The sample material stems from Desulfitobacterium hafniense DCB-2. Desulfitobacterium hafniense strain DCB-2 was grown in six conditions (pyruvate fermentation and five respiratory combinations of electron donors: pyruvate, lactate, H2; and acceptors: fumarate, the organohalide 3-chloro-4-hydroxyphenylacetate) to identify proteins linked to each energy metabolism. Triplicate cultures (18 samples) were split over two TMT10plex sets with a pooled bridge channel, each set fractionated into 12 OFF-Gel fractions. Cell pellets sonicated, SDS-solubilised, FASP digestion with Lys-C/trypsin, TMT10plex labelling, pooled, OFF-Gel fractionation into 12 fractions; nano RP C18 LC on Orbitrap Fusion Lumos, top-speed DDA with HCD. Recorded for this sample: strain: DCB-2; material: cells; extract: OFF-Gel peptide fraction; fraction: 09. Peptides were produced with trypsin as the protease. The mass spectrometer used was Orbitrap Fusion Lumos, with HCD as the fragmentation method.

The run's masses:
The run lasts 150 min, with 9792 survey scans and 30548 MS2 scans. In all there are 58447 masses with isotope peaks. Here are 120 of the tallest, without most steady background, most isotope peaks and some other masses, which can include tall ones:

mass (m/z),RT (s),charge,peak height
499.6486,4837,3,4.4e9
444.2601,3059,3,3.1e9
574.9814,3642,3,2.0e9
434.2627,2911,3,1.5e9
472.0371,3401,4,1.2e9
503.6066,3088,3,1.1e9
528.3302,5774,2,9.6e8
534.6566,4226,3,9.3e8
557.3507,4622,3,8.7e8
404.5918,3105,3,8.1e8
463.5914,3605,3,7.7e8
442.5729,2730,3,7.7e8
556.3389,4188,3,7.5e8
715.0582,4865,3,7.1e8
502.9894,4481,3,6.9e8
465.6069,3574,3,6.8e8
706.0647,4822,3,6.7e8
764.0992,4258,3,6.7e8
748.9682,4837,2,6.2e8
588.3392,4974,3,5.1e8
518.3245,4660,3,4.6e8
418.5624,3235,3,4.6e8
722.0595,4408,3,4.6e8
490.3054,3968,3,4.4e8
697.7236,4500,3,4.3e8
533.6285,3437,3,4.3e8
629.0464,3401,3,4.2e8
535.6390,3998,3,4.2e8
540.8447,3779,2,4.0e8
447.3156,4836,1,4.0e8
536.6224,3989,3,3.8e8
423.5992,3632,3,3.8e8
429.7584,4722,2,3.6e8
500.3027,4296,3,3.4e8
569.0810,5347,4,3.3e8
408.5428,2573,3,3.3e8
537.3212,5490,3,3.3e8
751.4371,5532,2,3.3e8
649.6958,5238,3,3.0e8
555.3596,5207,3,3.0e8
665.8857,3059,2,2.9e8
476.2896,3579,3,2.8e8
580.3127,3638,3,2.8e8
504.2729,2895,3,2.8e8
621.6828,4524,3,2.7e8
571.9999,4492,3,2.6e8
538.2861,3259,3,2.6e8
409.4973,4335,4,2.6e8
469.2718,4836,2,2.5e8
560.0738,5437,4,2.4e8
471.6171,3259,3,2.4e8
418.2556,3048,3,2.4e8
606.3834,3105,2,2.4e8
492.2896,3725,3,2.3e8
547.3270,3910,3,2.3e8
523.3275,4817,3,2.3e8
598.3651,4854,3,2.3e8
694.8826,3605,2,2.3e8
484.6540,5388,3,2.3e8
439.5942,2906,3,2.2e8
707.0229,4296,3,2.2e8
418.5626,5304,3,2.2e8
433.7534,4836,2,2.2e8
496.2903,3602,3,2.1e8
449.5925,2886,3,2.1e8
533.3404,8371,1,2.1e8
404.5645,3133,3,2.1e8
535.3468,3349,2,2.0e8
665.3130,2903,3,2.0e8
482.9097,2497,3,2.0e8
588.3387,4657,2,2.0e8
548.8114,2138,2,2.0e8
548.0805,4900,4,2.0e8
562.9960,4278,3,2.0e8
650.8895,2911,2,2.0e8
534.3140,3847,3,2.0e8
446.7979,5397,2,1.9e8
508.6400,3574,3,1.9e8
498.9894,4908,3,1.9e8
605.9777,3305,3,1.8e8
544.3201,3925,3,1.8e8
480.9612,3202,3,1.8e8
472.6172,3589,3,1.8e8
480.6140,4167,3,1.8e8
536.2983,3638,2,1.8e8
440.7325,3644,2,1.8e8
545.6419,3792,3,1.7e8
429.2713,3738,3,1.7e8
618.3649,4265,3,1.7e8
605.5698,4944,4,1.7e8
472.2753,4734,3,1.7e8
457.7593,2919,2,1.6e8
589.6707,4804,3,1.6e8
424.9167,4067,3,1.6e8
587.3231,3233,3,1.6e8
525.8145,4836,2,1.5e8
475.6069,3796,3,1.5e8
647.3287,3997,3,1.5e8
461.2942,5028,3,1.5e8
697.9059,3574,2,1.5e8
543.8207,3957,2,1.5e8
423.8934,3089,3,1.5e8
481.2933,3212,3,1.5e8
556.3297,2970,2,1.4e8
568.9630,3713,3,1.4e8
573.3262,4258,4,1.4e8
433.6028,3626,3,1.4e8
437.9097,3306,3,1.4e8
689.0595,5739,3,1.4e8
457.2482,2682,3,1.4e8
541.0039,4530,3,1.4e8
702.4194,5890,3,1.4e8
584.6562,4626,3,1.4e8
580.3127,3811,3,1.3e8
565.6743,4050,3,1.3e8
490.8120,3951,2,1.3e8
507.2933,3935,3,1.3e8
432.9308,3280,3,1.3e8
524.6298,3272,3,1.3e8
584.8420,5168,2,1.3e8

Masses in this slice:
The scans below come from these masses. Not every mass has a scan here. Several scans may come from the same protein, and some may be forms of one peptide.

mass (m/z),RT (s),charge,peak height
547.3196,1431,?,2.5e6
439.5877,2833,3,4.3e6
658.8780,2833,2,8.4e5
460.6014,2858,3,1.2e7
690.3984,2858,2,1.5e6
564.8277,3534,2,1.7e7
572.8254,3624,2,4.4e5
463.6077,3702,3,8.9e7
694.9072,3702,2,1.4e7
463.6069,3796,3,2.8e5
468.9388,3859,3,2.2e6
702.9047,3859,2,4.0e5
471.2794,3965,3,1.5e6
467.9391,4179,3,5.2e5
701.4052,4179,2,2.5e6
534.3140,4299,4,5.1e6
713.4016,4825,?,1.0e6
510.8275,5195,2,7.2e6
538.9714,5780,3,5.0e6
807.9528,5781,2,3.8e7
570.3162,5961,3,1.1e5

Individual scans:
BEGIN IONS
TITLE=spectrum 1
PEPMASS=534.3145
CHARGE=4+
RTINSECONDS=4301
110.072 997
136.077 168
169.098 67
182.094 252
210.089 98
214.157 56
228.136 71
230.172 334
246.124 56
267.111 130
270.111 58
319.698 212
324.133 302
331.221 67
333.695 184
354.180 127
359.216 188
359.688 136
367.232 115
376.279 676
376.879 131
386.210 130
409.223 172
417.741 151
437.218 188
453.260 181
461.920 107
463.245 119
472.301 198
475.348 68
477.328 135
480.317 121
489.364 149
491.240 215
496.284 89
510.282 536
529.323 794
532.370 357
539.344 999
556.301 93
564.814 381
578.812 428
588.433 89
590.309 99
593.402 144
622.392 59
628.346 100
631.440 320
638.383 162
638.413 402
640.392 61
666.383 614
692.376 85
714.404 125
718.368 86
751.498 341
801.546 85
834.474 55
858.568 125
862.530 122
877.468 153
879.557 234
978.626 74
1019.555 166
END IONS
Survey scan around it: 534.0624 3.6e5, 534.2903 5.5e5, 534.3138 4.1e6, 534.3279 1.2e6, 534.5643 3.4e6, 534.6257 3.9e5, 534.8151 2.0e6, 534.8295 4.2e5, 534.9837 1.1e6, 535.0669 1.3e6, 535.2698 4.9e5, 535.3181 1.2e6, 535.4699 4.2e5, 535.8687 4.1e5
Annotated peaks: immonium H (110.072), immonium Y (136.077), internal-PA (169.098), internal-VQ (228.136), tag ion (230.172), a1 (331.221), b4(2+) (333.695), internal-PAAN (354.180), b1 (359.216), y1 (376.279), b9(3+) (386.210), b6(2+) (417.741), b7(2+) (453.260), b11(3+) (461.920), b2 (472.301), internal-PAANH (491.240), b8(2+) (510.282), b3 (529.323), y2 (539.344), b9(2+) (578.812), internal-PAANHV (590.309), b10(2+) (628.346), a4 (638.383), y3 (638.413), b4 (666.383), b11(2+) (692.376), y4 (751.498), b6 (834.474), y5-17 (862.530), y5 (879.557), y6 (978.626), b8 (1019.555)
Suggested sequence: [TMT6plex]-ELGHPAANHVQLVYK[TMT6plex]
Conf.: 0.99
Alternative assignments: none in contention
From: Ribonuclease, Rne/Rng family (Dhaf_4339, B8FUS4)

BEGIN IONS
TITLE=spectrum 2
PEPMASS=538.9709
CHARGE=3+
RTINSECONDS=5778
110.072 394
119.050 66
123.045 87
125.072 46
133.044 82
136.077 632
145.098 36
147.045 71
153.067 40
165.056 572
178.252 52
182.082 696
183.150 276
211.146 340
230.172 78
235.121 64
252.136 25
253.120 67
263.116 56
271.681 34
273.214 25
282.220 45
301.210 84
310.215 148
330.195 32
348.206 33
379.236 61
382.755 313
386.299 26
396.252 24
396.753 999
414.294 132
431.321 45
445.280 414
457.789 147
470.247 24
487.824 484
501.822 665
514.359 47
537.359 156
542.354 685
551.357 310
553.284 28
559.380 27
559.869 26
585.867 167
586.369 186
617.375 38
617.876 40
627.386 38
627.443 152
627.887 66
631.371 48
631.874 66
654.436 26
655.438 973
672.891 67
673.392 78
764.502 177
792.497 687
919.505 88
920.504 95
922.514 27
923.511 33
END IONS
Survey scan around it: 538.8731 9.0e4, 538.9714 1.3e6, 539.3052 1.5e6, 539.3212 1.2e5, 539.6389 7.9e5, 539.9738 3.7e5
Annotated peaks: immonium H (110.072), immonium C(cam) (133.044), immonium Y (136.077), y1 (182.082), internal-PL-28 (183.150), internal-PL (211.146), tag ion (230.172), internal-HP (235.121), y2 (253.120), a1 (273.214), b1 (301.210), internal-PLV (310.215), internal-IHP (348.206), a2 (386.299), b5(2+) (396.753), b2 (414.294), b6(2+) (445.280), internal-PLVC[Carbamidomethyl] (470.247), b7(2+) (501.822), a3 (514.359), b3 (542.354), b8(2+) (551.357), a4 (627.443), b9(2+) (631.371), b9(2+) M+1 (631.874), b4 (655.438), b10-18(2+) (672.891), b10-18(2+) M+1 (673.392), a5 (764.502), b5 (792.497)
Suggested sequence: [TMT6plex]-ALQIHPLVC[Carbamidomethyl]TAY
Conf.: 0.99
Alternative assignments: none in contention
From: DNA-directed RNA polymerase subunit beta' (rpoC, Q250N9)

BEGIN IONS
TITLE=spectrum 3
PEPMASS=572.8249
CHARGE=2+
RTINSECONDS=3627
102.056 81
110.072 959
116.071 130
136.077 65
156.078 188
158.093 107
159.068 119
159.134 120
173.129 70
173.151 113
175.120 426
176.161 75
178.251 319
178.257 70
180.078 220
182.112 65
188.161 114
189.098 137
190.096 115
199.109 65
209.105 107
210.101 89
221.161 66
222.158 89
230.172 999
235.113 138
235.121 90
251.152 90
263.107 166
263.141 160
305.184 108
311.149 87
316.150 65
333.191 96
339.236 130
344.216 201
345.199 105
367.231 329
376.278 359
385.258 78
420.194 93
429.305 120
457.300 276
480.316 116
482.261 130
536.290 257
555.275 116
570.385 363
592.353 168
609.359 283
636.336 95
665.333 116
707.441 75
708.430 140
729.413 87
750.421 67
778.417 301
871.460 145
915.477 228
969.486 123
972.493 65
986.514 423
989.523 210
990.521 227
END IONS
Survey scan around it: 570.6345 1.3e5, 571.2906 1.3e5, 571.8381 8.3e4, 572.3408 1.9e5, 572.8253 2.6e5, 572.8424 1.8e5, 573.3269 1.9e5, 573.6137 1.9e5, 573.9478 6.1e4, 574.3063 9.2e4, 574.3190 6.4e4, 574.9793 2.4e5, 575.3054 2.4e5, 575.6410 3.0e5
Annotated peaks: immonium E (102.056), immonium H (110.072), y1-17 (158.093), y1 (175.120), tag ion (230.172), a1 (339.236), b1 (367.231), y3-17 (420.194), b2 (480.316), y4 (536.290), b3 (609.359), y5 (665.333), b4 (708.430), y6 (778.417), b5 (871.460)
Suggested sequence: [TMT6plex]-HIEVM[Dioxidation]VR
Conf.: 0.90
Alternative assignments: none in contention
From: DNA-directed RNA polymerase subunit beta' (rpoC, Q250N9)

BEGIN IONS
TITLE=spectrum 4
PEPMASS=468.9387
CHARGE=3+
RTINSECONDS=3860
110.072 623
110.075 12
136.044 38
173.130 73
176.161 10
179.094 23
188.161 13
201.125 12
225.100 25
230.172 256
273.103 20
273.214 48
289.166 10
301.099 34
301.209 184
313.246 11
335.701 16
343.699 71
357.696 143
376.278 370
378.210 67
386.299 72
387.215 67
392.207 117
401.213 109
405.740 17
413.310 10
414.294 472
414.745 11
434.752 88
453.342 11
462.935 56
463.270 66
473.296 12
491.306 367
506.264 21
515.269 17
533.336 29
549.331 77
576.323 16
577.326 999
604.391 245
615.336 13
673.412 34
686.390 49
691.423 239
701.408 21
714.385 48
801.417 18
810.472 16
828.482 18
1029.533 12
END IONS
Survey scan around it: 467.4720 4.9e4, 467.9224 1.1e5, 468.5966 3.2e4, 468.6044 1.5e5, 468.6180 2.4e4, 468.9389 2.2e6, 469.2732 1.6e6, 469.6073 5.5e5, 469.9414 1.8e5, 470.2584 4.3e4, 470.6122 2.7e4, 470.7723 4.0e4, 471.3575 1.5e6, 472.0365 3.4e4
Annotated peaks: immonium H (110.072), internal-SL-28 (173.130), internal-SL (201.125), internal-HS (225.100), tag ion (230.172), internal-M[Dioxidation]H-28 (273.103), a1 (273.214), internal-M[Dioxidation]H (301.099), b1 (301.209), b4(2+) (357.696), y1 (376.278), a2 (386.299), b5-18(2+) (392.207), b5(2+) (401.213), y5-18(2+) (405.740), b2 (414.294), y5(2+) (414.745), precursor-18(3+) (462.935), precursor-18(3+) M+1 (463.270), y2-18 (473.296), y2 (491.306), b7-18(2+) (506.264), b7(2+) (515.269), a3 (549.331), b3 (577.326), y3 (604.391), y4-18 (673.412), a4 (686.390), y4 (691.423), b4 (714.385), b5 (801.417), y5-18 (810.472), y5 (828.482), b7 (1029.533)
Suggested sequence: [TMT6plex]-ALM[Dioxidation]HSLDK[TMT6plex]
Conf.: 0.90
Alternative assignments: none in contention
From: DNA-directed RNA polymerase subunit beta' (rpoC, Q250N9)

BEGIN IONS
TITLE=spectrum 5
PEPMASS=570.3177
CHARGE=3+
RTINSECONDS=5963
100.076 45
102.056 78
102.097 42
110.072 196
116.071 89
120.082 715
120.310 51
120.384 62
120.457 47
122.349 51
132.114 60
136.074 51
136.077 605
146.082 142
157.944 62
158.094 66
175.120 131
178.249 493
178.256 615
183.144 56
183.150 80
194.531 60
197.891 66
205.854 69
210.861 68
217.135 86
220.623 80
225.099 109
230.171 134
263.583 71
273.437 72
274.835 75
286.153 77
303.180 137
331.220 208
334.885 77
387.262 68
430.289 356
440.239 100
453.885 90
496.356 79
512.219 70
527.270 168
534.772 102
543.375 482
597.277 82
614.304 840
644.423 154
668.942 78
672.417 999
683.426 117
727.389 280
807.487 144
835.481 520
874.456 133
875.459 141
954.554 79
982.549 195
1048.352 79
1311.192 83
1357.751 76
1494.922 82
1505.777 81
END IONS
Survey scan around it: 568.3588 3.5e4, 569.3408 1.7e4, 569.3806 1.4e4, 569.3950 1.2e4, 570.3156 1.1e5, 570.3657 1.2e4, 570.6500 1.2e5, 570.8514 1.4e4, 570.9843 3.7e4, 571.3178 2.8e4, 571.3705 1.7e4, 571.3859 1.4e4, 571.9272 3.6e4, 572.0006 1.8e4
Annotated peaks: immonium E (102.056), immonium H (110.072), immonium F (120.082), immonium Y (136.077), y1-17 (158.094), y1 (175.120), y4(2+) (220.623), internal-SH (225.099), tag ion (230.171), y3-17 (286.153), y3 (303.180), b1 (331.220), b2 (430.289), y4 (440.239), y5 (527.270), b3 (543.375), y6-17 (597.277), y6 (614.304), a4 (644.423), b4 (672.417), y7 (727.389), a5 (807.487), b5 (835.481), y8 (874.456), y8 M+1 (875.459), a6 (954.554), b6 (982.549)
Suggested sequence: [TMT6plex]-TVLEYFISSHGAR
Conf.: 0.99
Alternative assignments: none in contention
From: DNA-directed RNA polymerase subunit beta' (rpoC, Q250N9)

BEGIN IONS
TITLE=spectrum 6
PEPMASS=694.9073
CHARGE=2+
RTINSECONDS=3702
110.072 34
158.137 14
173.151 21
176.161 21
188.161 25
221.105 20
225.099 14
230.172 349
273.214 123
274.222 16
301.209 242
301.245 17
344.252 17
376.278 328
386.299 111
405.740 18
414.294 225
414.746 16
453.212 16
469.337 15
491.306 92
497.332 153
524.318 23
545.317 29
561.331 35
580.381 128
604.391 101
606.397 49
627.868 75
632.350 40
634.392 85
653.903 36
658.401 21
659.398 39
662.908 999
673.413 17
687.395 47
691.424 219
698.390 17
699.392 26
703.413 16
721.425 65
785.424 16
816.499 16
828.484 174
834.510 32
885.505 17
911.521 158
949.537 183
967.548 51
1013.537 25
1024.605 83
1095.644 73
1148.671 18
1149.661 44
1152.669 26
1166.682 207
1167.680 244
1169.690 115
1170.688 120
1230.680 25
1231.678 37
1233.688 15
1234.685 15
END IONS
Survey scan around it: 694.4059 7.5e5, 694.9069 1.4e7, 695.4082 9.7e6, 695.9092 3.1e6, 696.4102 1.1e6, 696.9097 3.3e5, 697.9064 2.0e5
Against scan 4, this peptide measures about 15.99 Da lighter. Recurring here: that scan's b1, b2, y1, y2, y3, y4, y5 and y5(2+). Shifted by that mass: that scan's b3 to 561.331, b4 to 698.390, b5 to 785.424, b7 to 1013.537.
Annotated peaks: immonium H (110.072), tag ion (230.172), a1 (273.214), b1 (301.209), y1 (376.278), a2 (386.299), y5-18(2+) (405.740), b2 (414.294), y5(2+) (414.746), internal-HSLD (453.212), y2 (491.306), b3-64 (497.332), b3 (561.331), y3 (604.391), b4-64 (634.392), precursor-64(2+) (662.908), y4-18 (673.413), y4 (691.424), b4 (698.390), b5-64 (721.425), b5 (785.424), y5 (828.484), b6-64 (834.510), y6-64 (911.521), b7-64 (949.537), b7 (1013.537), y7-64 (1024.605)
Suggested sequence: [TMT6plex]-ALM[Oxidation]HSLDK[TMT6plex]
Conf.: 0.99
Alternative assignments: none in contention
From: DNA-directed RNA polymerase subunit beta' (rpoC, Q250N9)

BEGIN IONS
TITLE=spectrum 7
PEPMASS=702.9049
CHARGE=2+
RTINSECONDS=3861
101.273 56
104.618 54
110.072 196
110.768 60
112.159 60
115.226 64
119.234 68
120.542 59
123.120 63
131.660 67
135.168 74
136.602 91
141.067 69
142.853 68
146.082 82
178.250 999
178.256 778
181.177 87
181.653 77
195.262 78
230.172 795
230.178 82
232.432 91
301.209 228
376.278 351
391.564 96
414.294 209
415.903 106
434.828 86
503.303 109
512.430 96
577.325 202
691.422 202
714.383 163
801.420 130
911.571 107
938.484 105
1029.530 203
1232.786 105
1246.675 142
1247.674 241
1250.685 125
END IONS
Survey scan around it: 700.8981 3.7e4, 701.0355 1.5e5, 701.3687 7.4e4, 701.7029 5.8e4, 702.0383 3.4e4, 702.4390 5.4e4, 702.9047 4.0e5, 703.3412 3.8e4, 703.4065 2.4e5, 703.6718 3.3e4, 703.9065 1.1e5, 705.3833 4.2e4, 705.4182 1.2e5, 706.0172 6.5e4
The same neutral mass as scan 4, in a different charge state and at about the same time. The peaks in common include scan 4's b1, b2, b3, b4, b5, b7, y1 and y4.
Annotated peaks: immonium H (110.072), tag ion (230.172), b1 (301.209), y1 (376.278), b2 (414.294), b3 (577.325), y4 (691.422), b4 (714.383), b5 (801.420), b7 (1029.530)
Suggested sequence: [TMT6plex]-ALM[Dioxidation]HSLDK[TMT6plex]
Conf.: 0.90
Alternative assignments: none in contention
From: DNA-directed RNA polymerase subunit beta' (rpoC, Q250N9)

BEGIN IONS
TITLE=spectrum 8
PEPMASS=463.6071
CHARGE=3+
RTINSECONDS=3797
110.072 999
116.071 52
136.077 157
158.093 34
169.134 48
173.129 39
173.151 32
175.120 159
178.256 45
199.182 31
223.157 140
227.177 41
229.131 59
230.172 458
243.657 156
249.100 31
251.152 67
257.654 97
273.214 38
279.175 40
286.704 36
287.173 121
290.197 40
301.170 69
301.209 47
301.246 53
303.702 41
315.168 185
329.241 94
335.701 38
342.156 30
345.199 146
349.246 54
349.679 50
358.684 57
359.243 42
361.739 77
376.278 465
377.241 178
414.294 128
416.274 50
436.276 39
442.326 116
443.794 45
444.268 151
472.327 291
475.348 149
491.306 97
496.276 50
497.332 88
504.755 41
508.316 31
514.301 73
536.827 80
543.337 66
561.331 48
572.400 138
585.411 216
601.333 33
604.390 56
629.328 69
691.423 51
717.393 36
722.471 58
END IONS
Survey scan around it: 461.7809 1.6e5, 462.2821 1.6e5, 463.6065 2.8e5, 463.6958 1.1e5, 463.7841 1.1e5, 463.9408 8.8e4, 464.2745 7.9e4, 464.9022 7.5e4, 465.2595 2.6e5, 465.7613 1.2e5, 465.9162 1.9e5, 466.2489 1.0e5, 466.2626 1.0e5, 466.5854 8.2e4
Same neutral mass as scan 6, at another charge, but 2 min later. Recurring here: that scan's b1, b2, b3, y1, y2, y3 and y4.
Annotated peaks: immonium H (110.072), tag ion (230.172), a1 (273.214), b1 (301.209), y1 (376.278), b2 (414.294), y2 (491.306), b3-64 (497.332), b3 (561.331), y3 (604.390), y4 (691.423)
Suggested sequence: [TMT6plex]-ALM[Oxidation]HSLDK[TMT6plex]
Conf.: 0.99
Alternative assignments: none in contention
From: DNA-directed RNA polymerase subunit beta' (rpoC, Q250N9)

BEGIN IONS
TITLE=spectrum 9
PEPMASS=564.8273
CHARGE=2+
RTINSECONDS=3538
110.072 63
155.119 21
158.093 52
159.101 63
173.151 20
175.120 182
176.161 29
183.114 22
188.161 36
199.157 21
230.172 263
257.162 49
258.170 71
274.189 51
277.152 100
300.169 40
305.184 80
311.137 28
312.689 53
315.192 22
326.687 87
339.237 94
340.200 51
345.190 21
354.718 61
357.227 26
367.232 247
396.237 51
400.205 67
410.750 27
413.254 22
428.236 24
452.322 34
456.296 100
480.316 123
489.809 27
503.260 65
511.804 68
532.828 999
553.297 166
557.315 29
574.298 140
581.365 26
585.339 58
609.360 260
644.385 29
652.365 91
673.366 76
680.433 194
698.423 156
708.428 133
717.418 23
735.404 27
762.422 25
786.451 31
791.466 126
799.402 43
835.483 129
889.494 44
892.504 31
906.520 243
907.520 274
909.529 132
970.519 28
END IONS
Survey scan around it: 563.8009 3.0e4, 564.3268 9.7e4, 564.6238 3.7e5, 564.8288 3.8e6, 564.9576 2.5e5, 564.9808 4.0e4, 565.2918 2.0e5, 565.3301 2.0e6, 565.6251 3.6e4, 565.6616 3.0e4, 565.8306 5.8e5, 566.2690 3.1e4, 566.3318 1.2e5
Relative to scan 3, this peptide measures about 16.00 Da lighter. Shared peaks include that scan's b1, b2, b3, b4 and y1. Shifted by that mass: scan 3's y6 to 762.422.
Annotated peaks: immonium H (110.072), y1-17 (158.093), y1 (175.120), tag ion (230.172), y2-17 (257.162), y2 (274.189), a1 (339.237), b4(2+) (354.718), y3-64 (357.227), b1 (367.232), b5(2+) (428.236), a2 (452.322), y4-64 (456.296), b2 (480.316), precursor-64(2+) (532.828), a3 (581.365), y5-64 (585.339), b3 (609.360), a4 (680.433), y6-64 (698.423), b4 (708.428), y6 (762.422), b5-64 (791.466)
Suggested sequence: [TMT6plex]-HIEVM[Oxidation]VR
Conf.: 0.99
Alternative assignments: none in contention
From: DNA-directed RNA polymerase subunit beta' (rpoC, Q250N9)

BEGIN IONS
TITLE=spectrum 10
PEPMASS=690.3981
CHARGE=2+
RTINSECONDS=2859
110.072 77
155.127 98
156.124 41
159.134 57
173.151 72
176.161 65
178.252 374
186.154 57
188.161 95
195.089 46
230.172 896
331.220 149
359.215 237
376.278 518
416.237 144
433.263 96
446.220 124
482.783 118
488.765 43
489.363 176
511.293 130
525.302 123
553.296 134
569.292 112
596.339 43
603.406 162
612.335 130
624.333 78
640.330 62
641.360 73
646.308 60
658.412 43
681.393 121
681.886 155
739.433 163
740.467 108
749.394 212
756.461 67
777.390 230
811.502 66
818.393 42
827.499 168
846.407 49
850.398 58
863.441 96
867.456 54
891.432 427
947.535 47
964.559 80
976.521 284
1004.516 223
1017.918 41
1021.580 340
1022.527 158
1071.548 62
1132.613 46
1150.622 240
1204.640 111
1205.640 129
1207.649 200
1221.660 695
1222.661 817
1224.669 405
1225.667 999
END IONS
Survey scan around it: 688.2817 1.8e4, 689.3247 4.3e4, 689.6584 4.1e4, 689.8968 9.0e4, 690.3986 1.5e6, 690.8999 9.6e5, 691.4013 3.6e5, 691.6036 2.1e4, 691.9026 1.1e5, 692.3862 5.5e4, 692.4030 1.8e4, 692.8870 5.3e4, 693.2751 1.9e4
Annotated peaks: immonium H (110.072), tag ion (230.172), a1 (331.220), b1 (359.215), y1 (376.278), b2 (416.237), b6(2+) (446.220), y6(2+) (482.783), y2 (489.363), y7(2+) (511.293), a3 (525.302), b3 (553.296), a4 (596.339), y3 (603.406), b4 (624.333), precursor-18(2+) (681.393), precursor-17(2+) (681.886), y4-17 (739.433), a5 (749.394), y4 (756.461), b5 (777.390), y5 (827.499), a6 (863.441), b6 (891.432), y6-17 (947.535), y6 (964.559), a7 (976.521), b7 (1004.516), y7 (1021.580)
Suggested sequence: [TMT6plex]-EGHAH[Oxidation]NIK[TMT6plex]
Conf.: 0.70
Alternative assignments: none in contention
From: DNA-directed RNA polymerase subunit beta' (rpoC, Q250N9), if the peptide is right

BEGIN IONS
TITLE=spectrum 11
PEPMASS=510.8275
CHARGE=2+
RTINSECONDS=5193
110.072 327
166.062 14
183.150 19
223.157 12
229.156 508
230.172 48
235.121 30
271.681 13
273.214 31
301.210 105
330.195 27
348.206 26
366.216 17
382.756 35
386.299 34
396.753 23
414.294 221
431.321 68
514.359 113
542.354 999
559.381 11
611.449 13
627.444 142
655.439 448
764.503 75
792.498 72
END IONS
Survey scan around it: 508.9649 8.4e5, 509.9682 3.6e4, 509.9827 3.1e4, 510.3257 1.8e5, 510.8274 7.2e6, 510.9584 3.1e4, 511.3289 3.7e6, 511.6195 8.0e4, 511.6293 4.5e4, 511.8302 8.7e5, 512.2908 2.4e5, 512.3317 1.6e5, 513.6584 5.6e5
Against scan 2, this peptide measures about 594.25 Da lighter. The peaks in common include scan 2's b1, b2, b3, b4, b5 and b5(2+).
Annotated peaks: immonium H (110.072), y2 (229.156), tag ion (230.172), internal-HP (235.121), a1 (273.214), b1 (301.210), y3-18 (348.206), y3 (366.216), a2 (386.299), b5(2+) (396.753), b2 (414.294), a3 (514.359), b3 (542.354), a4 (627.444), b4 (655.439), a5 (764.503), b5 (792.498)
Suggested sequence: [TMT6plex]-ALQIHPL
Conf.: 0.95
Alternative assignments: none in contention
From: DNA-directed RNA polymerase subunit beta' (rpoC, Q250N9)

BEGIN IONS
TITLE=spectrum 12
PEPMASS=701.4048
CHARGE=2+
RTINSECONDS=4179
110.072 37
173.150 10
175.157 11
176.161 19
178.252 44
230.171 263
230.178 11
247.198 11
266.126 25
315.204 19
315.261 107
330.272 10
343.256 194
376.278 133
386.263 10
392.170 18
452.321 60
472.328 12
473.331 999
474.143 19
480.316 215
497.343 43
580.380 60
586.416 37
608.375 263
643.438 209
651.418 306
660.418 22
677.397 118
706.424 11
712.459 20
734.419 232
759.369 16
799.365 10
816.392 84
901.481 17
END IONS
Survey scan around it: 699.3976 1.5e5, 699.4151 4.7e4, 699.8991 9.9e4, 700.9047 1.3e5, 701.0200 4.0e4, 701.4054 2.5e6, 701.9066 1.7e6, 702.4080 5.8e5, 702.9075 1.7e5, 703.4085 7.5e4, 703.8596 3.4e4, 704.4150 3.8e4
Annotated peaks: immonium H (110.072), tag ion (230.171), internal-HQ (266.126), a1 (315.261), b1 (343.256), y1 (376.278), a2 (452.321), y2 (473.331), internal-HQC[Trioxidation]G (474.143), b2 (480.316), a3 (580.380), y3 (586.416), b3 (608.375), y4 (643.438), b4 (759.369), b5-17 (799.365), b5 (816.392)
Suggested sequence: [TMT6plex]-LHQC[Trioxidation]GLPK[TMT6plex]
Conf.: 0.90
Alternative assignments: none in contention
From: DNA-directed RNA polymerase subunit beta' (rpoC, Q250N9)

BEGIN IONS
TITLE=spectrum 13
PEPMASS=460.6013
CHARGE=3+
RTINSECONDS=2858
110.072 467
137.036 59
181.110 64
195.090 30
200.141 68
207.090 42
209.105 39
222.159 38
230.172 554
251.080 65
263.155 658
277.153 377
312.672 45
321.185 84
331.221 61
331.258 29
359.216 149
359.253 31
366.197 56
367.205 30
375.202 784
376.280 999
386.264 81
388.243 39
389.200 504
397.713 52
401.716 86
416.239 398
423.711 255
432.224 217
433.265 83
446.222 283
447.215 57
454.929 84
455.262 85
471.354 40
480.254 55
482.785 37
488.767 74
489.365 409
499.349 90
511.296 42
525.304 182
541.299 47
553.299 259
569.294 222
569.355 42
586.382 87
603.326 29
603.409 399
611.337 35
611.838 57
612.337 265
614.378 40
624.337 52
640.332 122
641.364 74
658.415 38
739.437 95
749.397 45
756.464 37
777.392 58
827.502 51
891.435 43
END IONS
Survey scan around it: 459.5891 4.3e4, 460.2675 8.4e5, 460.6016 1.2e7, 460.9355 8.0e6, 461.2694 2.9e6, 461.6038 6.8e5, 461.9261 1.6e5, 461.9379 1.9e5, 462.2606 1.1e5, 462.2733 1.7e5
Annotated peaks: immonium H (110.072), internal-HA-28 (181.110), internal-GH (195.090), internal-HA (209.105), tag ion (230.172), b3(2+) (277.153), b4(2+) (312.672), a1 (331.221), b1 (359.216), y1-17 (359.253), y1 (376.280), a2 (388.243), b5(2+) (389.200), b2 (416.239), b6(2+) (446.222), precursor-17(3+) (454.929), precursor-17(3+) M+1 (455.262), y2-18 (471.354), y6(2+) (482.785), y2 (489.365), y7(2+) (511.296), a3 (525.304), b3 (553.299), y3-17 (586.382), y3 (603.409), b4 (624.337), y4-17 (739.437), a5 (749.397), y4 (756.464), b5 (777.392), y5 (827.502), b6 (891.435)
Suggested sequence: [TMT6plex]-EGHAH[Oxidation]NIK[TMT6plex]
Conf.: 0.90
Alternative assignments: none in contention
From: DNA-directed RNA polymerase subunit beta' (rpoC, Q250N9)

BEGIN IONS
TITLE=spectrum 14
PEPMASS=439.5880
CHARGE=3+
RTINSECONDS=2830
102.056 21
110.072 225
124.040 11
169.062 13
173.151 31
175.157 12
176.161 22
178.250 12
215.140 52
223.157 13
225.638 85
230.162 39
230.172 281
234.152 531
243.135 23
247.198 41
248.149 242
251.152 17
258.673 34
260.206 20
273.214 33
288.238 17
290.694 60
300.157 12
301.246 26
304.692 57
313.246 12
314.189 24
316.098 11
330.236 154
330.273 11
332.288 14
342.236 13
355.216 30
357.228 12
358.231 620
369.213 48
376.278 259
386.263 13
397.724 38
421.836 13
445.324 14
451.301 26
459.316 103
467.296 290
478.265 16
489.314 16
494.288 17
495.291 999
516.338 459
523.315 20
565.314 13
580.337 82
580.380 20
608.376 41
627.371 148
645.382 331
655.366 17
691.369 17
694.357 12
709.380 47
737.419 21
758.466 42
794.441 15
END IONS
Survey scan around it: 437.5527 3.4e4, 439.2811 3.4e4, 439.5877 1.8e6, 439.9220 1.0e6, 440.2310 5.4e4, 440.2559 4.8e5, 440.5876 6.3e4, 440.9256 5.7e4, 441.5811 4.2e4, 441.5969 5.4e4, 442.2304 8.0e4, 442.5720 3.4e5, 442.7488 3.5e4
Annotated peaks: immonium E (102.056), immonium H (110.072), internal-LE-28 (215.140), internal-HL-28 (223.157), tag ion (230.172), internal-LE (243.135), b2(2+) (248.149), internal-HL (251.152), internal-LEG (300.157), b3(2+) (304.692), a1 (330.236), b1 (358.231), b4(2+) (369.213), y1 (376.278), b5(2+) (397.724), y2-64 (459.316), a2 (467.296), b2-17 (478.265), b2 (495.291), y3-64 (516.338), y2 (523.315), y3 (580.337), a3 (580.380), b3 (608.376), y4-64 (645.382), y4-18 (691.369), y4 (709.380), b4 (737.419), y5-64 (758.466), b5 (794.441)
Suggested sequence: [TMT6plex]-QHLEGM[Oxidation]K[TMT6plex]
Conf.: 0.99
Alternative assignments: none in contention
From: DUF4829 domain-containing protein (Dhaf_3079, B8G041)

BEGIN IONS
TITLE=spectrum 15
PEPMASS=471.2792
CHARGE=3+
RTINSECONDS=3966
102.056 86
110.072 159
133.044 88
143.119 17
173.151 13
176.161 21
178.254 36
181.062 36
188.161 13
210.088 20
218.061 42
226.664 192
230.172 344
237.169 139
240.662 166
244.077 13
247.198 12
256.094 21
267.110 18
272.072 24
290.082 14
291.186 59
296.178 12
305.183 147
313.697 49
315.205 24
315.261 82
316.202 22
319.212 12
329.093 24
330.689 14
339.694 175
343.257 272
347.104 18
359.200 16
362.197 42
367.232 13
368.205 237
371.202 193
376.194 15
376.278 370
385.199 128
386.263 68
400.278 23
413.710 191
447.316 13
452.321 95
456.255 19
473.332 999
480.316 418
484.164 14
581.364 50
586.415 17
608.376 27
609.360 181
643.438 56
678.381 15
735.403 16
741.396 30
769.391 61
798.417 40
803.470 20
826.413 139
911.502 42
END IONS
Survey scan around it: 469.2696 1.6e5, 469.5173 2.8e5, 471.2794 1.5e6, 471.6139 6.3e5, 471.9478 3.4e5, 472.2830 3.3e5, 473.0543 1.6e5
Relative to scan 12, this peptide measures about 10.02 Da heavier. The peaks in common include that scan's b1, b2, y1, y2, y3 and y4. Shifted by that mass: scan 12's b4 to 769.391, b5 to 826.413.
Annotated peaks: immonium H (110.072), immonium C(cam) (133.044), internal-C[Carbamidomethyl]G (218.061), tag ion (230.172), y2(2+) (237.169), b2(2+) (240.662), internal-HQ[Deamidated] (267.110), internal-Q[Deamidated]C[Carbamidomethyl] (290.082), b3-18(2+) (296.178), b3(2+) (305.183), a1 (315.261), b1 (343.257), internal-Q[Deamidated]C[Carbamidomethyl]G (347.104), b4-18(2+) (376.194), y1 (376.278), b4(2+) (385.199), b5(2+) (413.710), a2 (452.321), y2 (473.332), b2 (480.316), internal-HQ[Deamidated]C[Carbamidomethyl]G (484.164), a3 (581.364), y3 (586.415), b3 (609.360), y4 (643.438), a4 (741.396), b4 (769.391), a5 (798.417), y5 (803.470), b5 (826.413)
Suggested sequence: [TMT6plex]-LHQ[Deamidated]C[Carbamidomethyl]GLPK[TMT6plex]
Conf.: 0.99
Alternative assignments: none in contention
From: DNA-directed RNA polymerase subunit beta' (rpoC, Q250N9)

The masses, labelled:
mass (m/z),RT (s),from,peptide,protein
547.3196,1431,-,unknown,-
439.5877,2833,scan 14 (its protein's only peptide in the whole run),[TMT6plex]-QHLEGM[Oxidation]K[TMT6plex],DUF4829 domain-containing protein (B8G041) (rests on one peptide)
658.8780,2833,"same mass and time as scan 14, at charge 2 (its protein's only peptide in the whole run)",[TMT6plex]-QHLEGM[Oxidation]K[TMT6plex],DUF4829 domain-containing protein (B8G041) (rests on one peptide)
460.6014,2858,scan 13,[TMT6plex]-EGHAH[Oxidation]NIK[TMT6plex],rpoC
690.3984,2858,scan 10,[TMT6plex]-EGHAH[Oxidation]NIK[TMT6plex] (uncertain),"rpoC, if the peptide is right"
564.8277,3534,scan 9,[TMT6plex]-HIEVM[Oxidation]VR,rpoC
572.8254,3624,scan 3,[TMT6plex]-HIEVM[Dioxidation]VR,rpoC
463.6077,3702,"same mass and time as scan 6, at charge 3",[TMT6plex]-ALM[Oxidation]HSLDK[TMT6plex],rpoC
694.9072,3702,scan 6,[TMT6plex]-ALM[Oxidation]HSLDK[TMT6plex],rpoC
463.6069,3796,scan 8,[TMT6plex]-ALM[Oxidation]HSLDK[TMT6plex],rpoC
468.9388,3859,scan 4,[TMT6plex]-ALM[Dioxidation]HSLDK[TMT6plex],rpoC
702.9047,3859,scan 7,[TMT6plex]-ALM[Dioxidation]HSLDK[TMT6plex],rpoC
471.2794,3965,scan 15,[TMT6plex]-LHQ[Deamidated]C[Carbamidomethyl]GLPK[TMT6plex],rpoC
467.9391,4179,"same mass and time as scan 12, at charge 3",[TMT6plex]-LHQC[Trioxidation]GLPK[TMT6plex],rpoC
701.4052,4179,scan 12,[TMT6plex]-LHQC[Trioxidation]GLPK[TMT6plex],rpoC
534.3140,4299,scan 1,[TMT6plex]-ELGHPAANHVQLVYK[TMT6plex],"Ribonuclease, Rne/Rng family (B8FUS4)"
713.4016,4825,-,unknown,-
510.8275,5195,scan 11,[TMT6plex]-ALQIHPL,rpoC
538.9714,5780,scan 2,[TMT6plex]-ALQIHPLVC[Carbamidomethyl]TAY,rpoC
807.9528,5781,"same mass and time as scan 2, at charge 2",[TMT6plex]-ALQIHPLVC[Carbamidomethyl]TAY,rpoC
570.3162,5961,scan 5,[TMT6plex]-TVLEYFISSHGAR,rpoC

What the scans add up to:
- Scans 2, 3, 4, 5, 6, 7, 8, 9, 11, 12, 13 and 15: 7 peptides of DNA-directed RNA polymerase subunit beta' (rpoC, Q250N9). These scans cover residues 358-365, 383-390, 441-452, 677-684, 734-746 and 1026-1032 of its 1161 residues. Scan 10 may belong here too.